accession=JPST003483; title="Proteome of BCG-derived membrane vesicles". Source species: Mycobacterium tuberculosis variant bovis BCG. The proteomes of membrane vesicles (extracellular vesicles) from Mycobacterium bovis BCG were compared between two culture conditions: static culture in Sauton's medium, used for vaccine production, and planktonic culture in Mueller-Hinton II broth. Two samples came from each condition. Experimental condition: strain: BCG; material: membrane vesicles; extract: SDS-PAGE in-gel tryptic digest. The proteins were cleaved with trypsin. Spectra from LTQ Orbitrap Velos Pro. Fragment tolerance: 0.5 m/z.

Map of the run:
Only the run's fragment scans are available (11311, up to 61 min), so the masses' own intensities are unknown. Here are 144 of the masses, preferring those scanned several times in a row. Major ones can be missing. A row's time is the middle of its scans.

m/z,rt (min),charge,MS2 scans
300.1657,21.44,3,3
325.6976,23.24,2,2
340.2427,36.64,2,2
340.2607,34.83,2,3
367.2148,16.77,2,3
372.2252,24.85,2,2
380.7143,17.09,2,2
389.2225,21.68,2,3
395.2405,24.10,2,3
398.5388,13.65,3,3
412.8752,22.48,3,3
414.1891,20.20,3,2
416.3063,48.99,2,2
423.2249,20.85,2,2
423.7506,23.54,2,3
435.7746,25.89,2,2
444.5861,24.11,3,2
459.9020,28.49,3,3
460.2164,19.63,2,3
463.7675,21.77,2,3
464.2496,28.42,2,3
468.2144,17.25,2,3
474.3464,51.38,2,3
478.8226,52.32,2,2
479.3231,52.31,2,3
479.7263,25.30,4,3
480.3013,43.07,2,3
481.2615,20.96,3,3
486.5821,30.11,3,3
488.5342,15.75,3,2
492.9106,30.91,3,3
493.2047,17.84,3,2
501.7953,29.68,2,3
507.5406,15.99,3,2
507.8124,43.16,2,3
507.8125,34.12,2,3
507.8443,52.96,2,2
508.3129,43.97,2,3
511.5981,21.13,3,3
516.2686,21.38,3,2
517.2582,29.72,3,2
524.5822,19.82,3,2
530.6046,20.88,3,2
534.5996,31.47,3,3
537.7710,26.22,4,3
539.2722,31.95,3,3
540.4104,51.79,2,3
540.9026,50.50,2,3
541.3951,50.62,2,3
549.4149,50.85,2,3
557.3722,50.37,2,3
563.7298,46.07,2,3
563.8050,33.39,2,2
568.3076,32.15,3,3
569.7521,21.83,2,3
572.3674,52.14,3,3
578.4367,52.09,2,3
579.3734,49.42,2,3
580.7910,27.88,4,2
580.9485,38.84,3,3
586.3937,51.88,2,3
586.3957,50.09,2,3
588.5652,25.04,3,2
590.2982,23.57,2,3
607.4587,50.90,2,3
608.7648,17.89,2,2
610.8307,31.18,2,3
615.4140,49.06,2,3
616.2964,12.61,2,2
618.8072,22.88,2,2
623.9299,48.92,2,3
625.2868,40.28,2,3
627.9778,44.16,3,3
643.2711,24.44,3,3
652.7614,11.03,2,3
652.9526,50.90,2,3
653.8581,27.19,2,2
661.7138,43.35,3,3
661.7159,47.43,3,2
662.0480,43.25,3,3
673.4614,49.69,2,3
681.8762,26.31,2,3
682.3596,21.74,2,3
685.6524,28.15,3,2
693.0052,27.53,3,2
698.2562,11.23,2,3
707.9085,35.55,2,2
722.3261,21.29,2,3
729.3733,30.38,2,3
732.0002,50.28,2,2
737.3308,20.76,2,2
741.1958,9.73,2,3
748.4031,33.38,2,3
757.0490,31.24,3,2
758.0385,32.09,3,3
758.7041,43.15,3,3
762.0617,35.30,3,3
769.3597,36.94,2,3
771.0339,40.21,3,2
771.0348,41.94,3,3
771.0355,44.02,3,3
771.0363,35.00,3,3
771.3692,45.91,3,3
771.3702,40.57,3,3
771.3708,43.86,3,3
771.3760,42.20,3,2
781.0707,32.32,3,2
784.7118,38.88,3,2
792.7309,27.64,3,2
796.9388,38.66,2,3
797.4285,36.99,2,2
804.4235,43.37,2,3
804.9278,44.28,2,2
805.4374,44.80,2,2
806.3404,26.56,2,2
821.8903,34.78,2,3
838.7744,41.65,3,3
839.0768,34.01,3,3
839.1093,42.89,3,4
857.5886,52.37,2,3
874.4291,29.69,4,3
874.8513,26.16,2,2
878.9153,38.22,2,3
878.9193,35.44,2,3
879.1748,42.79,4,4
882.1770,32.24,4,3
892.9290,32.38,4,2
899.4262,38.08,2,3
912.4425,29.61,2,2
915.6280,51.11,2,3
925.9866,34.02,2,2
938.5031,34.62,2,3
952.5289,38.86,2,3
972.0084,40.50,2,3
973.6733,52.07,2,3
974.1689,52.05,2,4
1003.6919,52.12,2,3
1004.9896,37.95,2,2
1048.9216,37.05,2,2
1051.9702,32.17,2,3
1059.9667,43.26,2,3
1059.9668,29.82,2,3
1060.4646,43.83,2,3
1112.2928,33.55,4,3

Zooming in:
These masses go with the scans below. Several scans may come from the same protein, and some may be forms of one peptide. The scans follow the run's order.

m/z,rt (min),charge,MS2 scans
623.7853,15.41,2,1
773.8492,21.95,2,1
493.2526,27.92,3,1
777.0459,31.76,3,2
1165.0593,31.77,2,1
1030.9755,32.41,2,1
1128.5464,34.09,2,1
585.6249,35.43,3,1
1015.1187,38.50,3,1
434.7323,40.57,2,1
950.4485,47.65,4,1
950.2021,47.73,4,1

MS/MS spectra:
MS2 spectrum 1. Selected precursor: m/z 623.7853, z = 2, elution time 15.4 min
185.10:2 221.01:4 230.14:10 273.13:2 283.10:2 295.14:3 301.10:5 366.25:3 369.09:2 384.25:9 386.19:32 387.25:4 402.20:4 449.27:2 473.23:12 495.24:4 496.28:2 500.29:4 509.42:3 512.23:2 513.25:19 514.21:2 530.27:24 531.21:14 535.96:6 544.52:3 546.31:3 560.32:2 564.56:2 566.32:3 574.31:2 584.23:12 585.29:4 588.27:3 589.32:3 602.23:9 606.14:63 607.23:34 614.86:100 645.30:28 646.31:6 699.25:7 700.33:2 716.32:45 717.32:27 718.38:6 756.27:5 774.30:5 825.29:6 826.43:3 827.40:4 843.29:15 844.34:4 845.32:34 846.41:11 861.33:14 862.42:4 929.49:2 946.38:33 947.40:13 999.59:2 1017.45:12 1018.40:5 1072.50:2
Match: TGAATEADGSPNR (99%)
Peak identities: 230.14 is b3 | 283.10 is b4-H2O | 301.10 is b4 | 369.09 is y3-NH3 | 384.25 is b5-H2O | 386.19 is y3 | 387.25 is y3 M+1 | 402.20 is b5 | 473.23 is y4 | 512.23 is y5-H2O | 513.25 is b6-H2O or y5-NH3 | 530.27 is y5 | 584.23 is b7-H2O | 602.23 is b7 | 614.86 is precursor-H2O^2 | 645.30 is y6 | 646.31 is y6 M+1 | 716.32 is y7 | 717.32 is b8 | 718.38 is b8 M+1 | 756.27 is b9-H2O | 774.30 is b9 | 827.40 is y8-H2O | 843.29 is b10-H2O | 845.32 is y8 | 846.41 is y8 M+1 | 861.33 is b10 | 862.42 is b10 M+1 | 946.38 is y9 | 947.40 is y9 M+1 | 1017.45 is y10 | 1018.40 is y10 M+1 | 1072.50 is b12

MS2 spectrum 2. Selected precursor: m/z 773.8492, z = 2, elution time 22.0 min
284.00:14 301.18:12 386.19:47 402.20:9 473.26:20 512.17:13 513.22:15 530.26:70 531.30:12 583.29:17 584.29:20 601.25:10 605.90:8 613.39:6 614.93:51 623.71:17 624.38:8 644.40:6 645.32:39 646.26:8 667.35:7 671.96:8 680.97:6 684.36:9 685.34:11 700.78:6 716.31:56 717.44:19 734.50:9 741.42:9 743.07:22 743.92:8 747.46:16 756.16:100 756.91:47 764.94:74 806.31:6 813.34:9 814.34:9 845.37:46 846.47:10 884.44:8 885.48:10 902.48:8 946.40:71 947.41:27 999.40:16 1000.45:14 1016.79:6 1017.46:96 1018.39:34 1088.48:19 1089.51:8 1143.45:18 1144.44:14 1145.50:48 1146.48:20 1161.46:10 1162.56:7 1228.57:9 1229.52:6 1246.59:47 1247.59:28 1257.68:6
Compared with scan 1, the neutral mass is about 300.13 Da heavier. The peaks in common include scan 1's y3, y4, y6, y7, y8, y9 and y10. Shifted by that mass: that scan's b4 to 601.25 (b6 here), b7 to 902.48 (b9 here), b10 to 1161.46 (b12 here).
Match: WNTGAATEADGSPNR (99%)
Peak identities: 284.00 is b2-NH3 | 301.18 is b2 | 386.19 is y3 | 402.20 is b3 | 473.26 is y4 | 512.17 is b5-H2O or y5-H2O | 513.22 is b5-NH3 or y5-NH3 | 530.26 is y5 or b5 | 583.29 is b6-H2O | 584.29 is b6-NH3 | 601.25 is b6 | 623.71 is y13^2 | 645.32 is y6 | 646.26 is y6 M+1 | 671.96 is y14-H2O^2 | 680.97 is y14^2 | 684.36 is b7-H2O | 685.34 is b7-NH3 | 716.31 is y7 | 717.44 is y7 M+1 | 764.94 is precursor-H2O^2 | 813.34 is b8-H2O | 814.34 is b8-NH3 | 845.37 is y8 | 846.47 is y8 M+1 | 884.44 is b9-H2O | 902.48 is b9 | 946.40 is y9 | 947.41 is y9 M+1 | 999.40 is b10-H2O or y10-H2O | 1017.46 is y10 | 1018.39 is y10 M+1 | 1088.48 is y11 | 1089.51 is y11 M+1 | 1143.45 is b12-H2O | 1145.50 is y12 | 1146.48 is y12 M+1 | 1161.46 is b12 | 1162.56 is b12 M+1 | 1228.57 is y13-H2O | 1246.59 is y13 | 1247.59 is y13 M+1

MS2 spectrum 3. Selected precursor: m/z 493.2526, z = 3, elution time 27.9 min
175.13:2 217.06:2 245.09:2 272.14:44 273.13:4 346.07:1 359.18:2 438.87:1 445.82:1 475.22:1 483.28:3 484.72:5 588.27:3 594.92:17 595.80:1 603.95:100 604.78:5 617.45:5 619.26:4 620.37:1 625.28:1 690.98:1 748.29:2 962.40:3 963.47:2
Match: PFTLEPYSRDPR (99%)
Peak identities: 175.13 is y1 | 245.09 is b2 | 272.14 is y2 | 588.27 is b5 | 594.92 is b10-H2O^2 | 603.95 is b10^2 | 617.45 is y10^2

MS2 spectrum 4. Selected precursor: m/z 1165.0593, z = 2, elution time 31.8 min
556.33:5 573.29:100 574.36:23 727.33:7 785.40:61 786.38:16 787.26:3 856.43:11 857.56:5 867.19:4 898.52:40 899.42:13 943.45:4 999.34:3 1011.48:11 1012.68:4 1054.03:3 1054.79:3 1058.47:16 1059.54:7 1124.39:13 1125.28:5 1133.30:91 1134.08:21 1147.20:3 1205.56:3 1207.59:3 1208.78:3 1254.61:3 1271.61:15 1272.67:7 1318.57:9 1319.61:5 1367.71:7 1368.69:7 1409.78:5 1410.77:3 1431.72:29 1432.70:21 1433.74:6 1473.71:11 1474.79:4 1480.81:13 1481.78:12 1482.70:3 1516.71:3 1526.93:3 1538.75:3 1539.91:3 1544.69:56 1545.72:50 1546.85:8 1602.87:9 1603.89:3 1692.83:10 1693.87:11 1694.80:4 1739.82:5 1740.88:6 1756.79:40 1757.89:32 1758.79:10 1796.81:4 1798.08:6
Match: unknown

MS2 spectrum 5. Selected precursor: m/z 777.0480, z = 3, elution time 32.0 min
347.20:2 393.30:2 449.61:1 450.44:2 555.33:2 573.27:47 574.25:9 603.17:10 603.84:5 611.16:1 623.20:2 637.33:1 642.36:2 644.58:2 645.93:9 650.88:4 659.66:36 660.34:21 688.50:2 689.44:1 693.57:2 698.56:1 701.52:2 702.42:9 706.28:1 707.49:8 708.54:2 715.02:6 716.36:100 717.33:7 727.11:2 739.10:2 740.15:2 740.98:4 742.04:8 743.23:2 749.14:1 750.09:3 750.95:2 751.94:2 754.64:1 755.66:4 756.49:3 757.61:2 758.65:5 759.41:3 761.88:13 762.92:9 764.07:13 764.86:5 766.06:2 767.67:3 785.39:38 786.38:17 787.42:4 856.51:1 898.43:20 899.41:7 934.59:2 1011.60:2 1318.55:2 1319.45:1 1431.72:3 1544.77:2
Match: GFQSIH(cam)ESDM(ox)LLLPDPETAR (45%); (cam)-GFQSIHESDM(ox)LLLPDPETAR (20%)
Peak identities (top candidate): 347.20 is y3 | 393.30 is y7^2 | 573.27 is y5 | 574.25 is y5 M+1 | 603.17 is b10^2 | 650.88 is b11-H2O^2 | 659.66 is b11^2 | 707.49 is b12-H2O^2 | 716.36 is b12^2 | 764.07 is b13-H2O^2 | 785.39 is y7 | 786.38 is y7 M+1 | 898.43 is y8 | 899.41 is y8 M+1 | 1431.72 is b12

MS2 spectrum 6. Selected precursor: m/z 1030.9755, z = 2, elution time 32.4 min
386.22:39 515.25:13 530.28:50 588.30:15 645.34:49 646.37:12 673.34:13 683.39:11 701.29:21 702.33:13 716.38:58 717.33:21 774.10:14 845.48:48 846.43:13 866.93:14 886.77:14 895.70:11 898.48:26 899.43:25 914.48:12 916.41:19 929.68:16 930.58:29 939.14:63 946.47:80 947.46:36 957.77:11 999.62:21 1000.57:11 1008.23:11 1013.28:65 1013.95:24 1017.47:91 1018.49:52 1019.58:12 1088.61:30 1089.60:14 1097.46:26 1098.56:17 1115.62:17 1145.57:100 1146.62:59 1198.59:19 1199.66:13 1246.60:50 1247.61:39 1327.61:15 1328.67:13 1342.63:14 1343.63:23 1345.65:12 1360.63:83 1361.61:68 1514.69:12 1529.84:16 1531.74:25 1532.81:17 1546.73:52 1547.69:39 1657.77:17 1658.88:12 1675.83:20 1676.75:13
Against scan 2, this peptide measures about 514.25 Da heavier. The peaks in common include that scan's y6, y7, y8, y9, y10, y11, y12 and y13. Moved by the same mass: scan 2's b3 to 916.41 (b8 here), b6 to 1115.62 (b11 here), b12 to 1675.83 (b17 here).
Match: AISGWWNTGAATEADGSPNR (99%)
Peak identities: 386.22 is y3 | 515.25 is b5 | 530.28 is y5 | 645.34 is y6 | 646.37 is y6 M+1 | 673.34 is a6 | 683.39 is b6-H2O | 701.29 is b6 | 716.38 is y7 | 717.33 is y7 M+1 | 774.10 is y15^2 | 845.48 is y8 | 846.43 is y8 M+1 | 866.93 is y16^2 | 895.70 is y17^2 | 898.48 is b8-H2O | 916.41 is b8 | 939.14 is y18^2 | 946.47 is y9 | 947.46 is y9 M+1 | 1017.47 is y10 | 1018.49 is y10 M+1 | 1088.61 is y11 | 1089.60 is y11 M+1 | 1097.46 is b11-H2O | 1115.62 is b11 | 1145.57 is y12 | 1146.62 is y12 M+1 | 1198.59 is b12-H2O | 1199.66 is b12-H2O M+1 | 1246.60 is y13 | 1247.61 is y13 M+1 | 1327.61 is b13-H2O | 1342.63 is y14-H2O | 1343.63 is y14-NH3 | 1345.65 is b13 | 1360.63 is y14 | 1361.61 is y14 M+1 | 1514.69 is b15-NH3 | 1531.74 is b15 | 1532.81 is b15 M+1 | 1546.73 is y15 | 1547.69 is y15 M+1 | 1657.77 is b17-H2O | 1658.88 is b17-H2O M+1 | 1675.83 is b17 | 1676.75 is b17 M+1

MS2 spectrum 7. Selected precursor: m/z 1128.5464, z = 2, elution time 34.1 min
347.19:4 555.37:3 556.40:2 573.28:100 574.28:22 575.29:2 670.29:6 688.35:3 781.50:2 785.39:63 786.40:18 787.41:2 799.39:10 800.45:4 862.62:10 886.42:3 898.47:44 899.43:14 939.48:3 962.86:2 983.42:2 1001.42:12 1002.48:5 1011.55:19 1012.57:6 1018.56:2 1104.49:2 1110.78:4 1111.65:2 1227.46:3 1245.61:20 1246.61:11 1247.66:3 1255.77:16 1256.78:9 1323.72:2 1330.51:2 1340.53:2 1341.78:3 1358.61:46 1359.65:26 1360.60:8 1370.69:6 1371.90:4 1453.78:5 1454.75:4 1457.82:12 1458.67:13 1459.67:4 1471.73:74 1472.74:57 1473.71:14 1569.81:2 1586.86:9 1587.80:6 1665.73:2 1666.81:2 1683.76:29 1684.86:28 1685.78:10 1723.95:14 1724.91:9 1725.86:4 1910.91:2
Match: GFQSIHESDMLLLPDPETAR (99%)
Peak identities: 347.19 is y3 | 555.37 is y5-H2O | 573.28 is y5 | 574.28 is y5 M+1 | 688.35 is y6 | 781.50 is b7-H2O | 785.39 is y7 | 786.40 is y7 M+1 | 799.39 is b7 | 800.45 is b7 M+1 | 862.62 is y15^2 | 886.42 is b8 | 898.47 is y8 | 899.43 is y8 M+1 | 983.42 is b9-H2O | 1001.42 is b9 | 1002.48 is b9 M+1 | 1011.55 is y9 | 1012.57 is y9 M+1 | 1227.46 is b11-H2O | 1245.61 is b11 | 1246.61 is b11 M+1 | 1255.77 is y11 | 1256.78 is y11 M+1 | 1358.61 is b12 | 1359.65 is b12 M+1 | 1370.69 is y12 | 1453.78 is b13-H2O | 1457.82 is y13 | 1458.67 is y13 M+1 | 1471.73 is b13 | 1472.74 is b13 M+1 | 1569.81 is y14-NH3 | 1586.86 is y14 | 1587.80 is y14 M+1 | 1665.73 is b15-H2O | 1666.81 is b15-NH3 | 1683.76 is b15 | 1684.86 is b15 M+1 | 1723.95 is y15 | 1724.91 is y15 M+1

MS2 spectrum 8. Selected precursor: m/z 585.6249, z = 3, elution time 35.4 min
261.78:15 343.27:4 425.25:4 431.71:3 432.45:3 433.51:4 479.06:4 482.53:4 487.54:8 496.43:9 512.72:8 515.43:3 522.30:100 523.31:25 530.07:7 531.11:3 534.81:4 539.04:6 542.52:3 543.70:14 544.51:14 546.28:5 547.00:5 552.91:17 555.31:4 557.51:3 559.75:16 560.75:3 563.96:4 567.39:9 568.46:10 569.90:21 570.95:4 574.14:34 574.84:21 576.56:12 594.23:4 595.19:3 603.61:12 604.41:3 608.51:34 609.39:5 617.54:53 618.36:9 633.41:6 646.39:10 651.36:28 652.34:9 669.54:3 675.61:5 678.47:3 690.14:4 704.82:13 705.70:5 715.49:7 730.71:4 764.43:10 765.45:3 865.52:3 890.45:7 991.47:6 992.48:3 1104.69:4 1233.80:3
Match: FFVHDPFTLEPYSR (99%)
Peak identities: 261.78 is y4^2 | 425.25 is y3 | 433.51 is y7^2 | 487.54 is b8-H2O^2 or y12^3 | 496.43 is b8^2 | 522.30 is y4 | 523.31 is y4 M+1 | 552.91 is b9^2 | 555.31 is y9^2 | 608.51 is b10-H2O^2 | 617.54 is b10^2 | 633.41 is y5-H2O | 646.39 is b5 | 651.36 is y5 | 652.34 is y5 M+1 | 764.43 is y6 | 765.45 is y6 M+1 | 865.52 is y7 | 890.45 is b7 | 991.47 is b8 | 992.48 is b8 M+1 | 1104.69 is b9

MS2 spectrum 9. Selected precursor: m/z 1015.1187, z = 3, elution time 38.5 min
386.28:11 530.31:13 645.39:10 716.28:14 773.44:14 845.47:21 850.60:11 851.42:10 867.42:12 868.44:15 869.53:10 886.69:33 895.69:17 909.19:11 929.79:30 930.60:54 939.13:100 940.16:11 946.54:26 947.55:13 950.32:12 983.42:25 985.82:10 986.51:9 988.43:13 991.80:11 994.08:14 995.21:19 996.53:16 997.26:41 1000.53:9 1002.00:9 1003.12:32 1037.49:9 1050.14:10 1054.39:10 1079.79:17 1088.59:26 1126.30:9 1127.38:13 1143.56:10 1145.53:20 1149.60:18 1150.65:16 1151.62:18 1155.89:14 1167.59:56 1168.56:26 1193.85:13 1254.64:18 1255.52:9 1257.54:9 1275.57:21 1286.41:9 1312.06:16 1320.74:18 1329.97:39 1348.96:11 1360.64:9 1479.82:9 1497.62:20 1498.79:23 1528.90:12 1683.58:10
Against scan 6, this peptide measures about 982.40 Da heavier. Shared peaks include that scan's y7, y8, y9, y11, y12, y14, y17^2 and y18^2. Moved by the same mass: scan 6's b5 to 1497.62 (b14 here).
Match: ANGSFYEVDAISGWWNTGAATEADGSPNR (99%)
Peak identities: 386.28 is y3 | 530.31 is y5 | 645.39 is y6 | 716.28 is y7 | 845.47 is y8 | 868.44 is b8 | 869.53 is b8 M+1 | 886.69 is y17-H2O^2 | 895.69 is y17^2 | 939.13 is y18^2 | 946.54 is y9 | 947.55 is y9 M+1 | 950.32 is b17^2 | 983.42 is b9 | 986.51 is y19-H2O^2 | 1000.53 is y10-NH3 | 1037.49 is b10-NH3 | 1054.39 is b10 | 1088.59 is y11 | 1145.53 is y12 | 1149.60 is b11-H2O | 1150.65 is b11-H2O M+1 | 1167.59 is b11 | 1168.56 is b11 M+1 | 1254.64 is b12 | 1255.52 is b12 M+1 | 1257.54 is b24^2 | 1286.41 is b25^2 | 1320.74 is b26-H2O^2 | 1329.97 is b26^2 | 1360.64 is y14 | 1497.62 is b14 | 1498.79 is b14 M+1

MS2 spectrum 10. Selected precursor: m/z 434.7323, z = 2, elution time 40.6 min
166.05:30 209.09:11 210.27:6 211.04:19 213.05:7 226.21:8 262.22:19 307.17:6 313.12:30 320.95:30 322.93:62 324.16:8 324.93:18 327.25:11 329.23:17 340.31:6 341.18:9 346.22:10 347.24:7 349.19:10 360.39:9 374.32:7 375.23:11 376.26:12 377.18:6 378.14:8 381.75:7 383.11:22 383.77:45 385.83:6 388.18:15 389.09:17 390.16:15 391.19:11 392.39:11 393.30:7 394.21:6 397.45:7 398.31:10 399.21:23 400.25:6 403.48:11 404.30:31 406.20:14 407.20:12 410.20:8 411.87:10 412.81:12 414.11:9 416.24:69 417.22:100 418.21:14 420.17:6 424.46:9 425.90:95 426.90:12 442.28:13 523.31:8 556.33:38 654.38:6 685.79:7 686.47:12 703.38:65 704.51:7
Match: TLNINFF (95%)
Peak identities: 166.05 is y1 | 313.12 is y2 | 329.23 is b3 | 410.20 is y3-NH3 | 425.90 is precursor-H2O^2 | 442.28 is b4 | 523.31 is y4-NH3 | 556.33 is b5 | 654.38 is y5 | 703.38 is b6 | 704.51 is b6 M+1

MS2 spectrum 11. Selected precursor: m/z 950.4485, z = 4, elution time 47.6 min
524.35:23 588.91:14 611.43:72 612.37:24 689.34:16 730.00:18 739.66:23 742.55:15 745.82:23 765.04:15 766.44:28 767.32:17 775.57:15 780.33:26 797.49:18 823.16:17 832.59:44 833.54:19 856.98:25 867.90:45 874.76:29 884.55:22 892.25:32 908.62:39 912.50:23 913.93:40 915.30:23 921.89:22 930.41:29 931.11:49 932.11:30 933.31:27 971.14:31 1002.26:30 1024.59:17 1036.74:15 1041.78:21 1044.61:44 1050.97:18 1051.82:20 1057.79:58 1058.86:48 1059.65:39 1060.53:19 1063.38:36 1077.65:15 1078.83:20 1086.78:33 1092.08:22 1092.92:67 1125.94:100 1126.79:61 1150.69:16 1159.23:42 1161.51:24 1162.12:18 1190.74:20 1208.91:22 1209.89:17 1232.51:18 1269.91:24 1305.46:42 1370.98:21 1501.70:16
Match: KAEN(deam)YLISTGIADTAYFGAEAEFYIFDSVSFDSR (60%)
Peak identities: 524.35 is y4 | 611.43 is y5 | 612.37 is y5 M+1 | 689.34 is b13^2 | 775.57 is b15^2 | 780.33 is y7-NH3 | 797.49 is y7 | 856.98 is b16^2 | 912.50 is y8 | 930.41 is b17^2 | 1125.94 is y19^2 | 1159.23 is b22^2 | 1161.51 is y20^2 | 1232.51 is b23^2 | 1370.98 is b25^2 | 1501.70 is b27^2

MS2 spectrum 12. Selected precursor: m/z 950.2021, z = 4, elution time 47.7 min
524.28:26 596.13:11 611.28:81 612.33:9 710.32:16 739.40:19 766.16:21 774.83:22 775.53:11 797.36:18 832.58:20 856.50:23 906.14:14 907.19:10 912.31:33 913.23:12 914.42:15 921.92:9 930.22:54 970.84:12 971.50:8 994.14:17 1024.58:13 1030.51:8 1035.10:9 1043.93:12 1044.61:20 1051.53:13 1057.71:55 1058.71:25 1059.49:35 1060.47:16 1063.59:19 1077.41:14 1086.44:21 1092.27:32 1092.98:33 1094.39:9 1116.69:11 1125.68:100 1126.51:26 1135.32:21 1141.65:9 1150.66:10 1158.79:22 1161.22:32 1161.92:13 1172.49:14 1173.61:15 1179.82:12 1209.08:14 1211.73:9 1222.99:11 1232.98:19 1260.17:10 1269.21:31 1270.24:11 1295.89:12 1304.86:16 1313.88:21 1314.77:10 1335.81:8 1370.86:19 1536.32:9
Match: KAENYLISTGIADTAYFGAEAEFYIFDSVSFDSR (99%)
Peak identities: 524.28 is y4 | 596.13 is b11^2 | 611.28 is y5 | 612.33 is y5 M+1 | 710.32 is y6 | 739.40 is b14^2 | 797.36 is y7 | 832.58 is b7 | 856.50 is b16^2 | 912.31 is y8 | 913.23 is y8 M+1 | 930.22 is b17^2 | 994.14 is b19^2 | 1043.93 is y18^2 | 1059.49 is y9 | 1060.47 is y9 M+1 | 1094.39 is b21^2 | 1116.69 is y19-H2O^2 | 1125.68 is y19^2 | 1158.79 is b22^2 | 1161.22 is y20^2 | 1172.49 is y10 | 1173.61 is b11-NH3 | 1211.73 is y21^2 | 1269.21 is y22^2 | 1304.86 is y23^2 or b24-H2O^2 | 1313.88 is b24^2

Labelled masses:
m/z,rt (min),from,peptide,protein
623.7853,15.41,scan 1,TGAATEADGSPNR,glnA1
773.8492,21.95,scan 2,WNTGAATEADGSPNR,glnA1
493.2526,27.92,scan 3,PFTLEPYSRDPR,glnA1
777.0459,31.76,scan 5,GFQSIH(cam)ESDM(ox)LLLPDPETAR (only a guess),"glnA1, if the peptide is right"
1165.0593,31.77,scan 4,unlabelled,-
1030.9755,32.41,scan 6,AISGWWNTGAATEADGSPNR,glnA1
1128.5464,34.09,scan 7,GFQSIHESDMLLLPDPETAR,glnA1
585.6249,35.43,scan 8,FFVHDPFTLEPYSR,glnA1
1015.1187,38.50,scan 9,ANGSFYEVDAISGWWNTGAATEADGSPNR,glnA1
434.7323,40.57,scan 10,TLNINFF,glnA1
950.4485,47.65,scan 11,KAEN(deam)YLISTGIADTAYFGAEAEFYIFDSVSFDSR (uncertain),"glnA1, if the peptide is right"
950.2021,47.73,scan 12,KAENYLISTGIADTAYFGAEAEFYIFDSVSFDSR,glnA1

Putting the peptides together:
- Scans 1, 2, 3, 6, 7, 8, 9, 10 and 12: 9 peptides of Glutamine synthetase (glnA1, P9WN39). These scans cover residues 60-79, 88-109 and 114-176 of its 478 residues. Scans 5 and 11 may belong here too.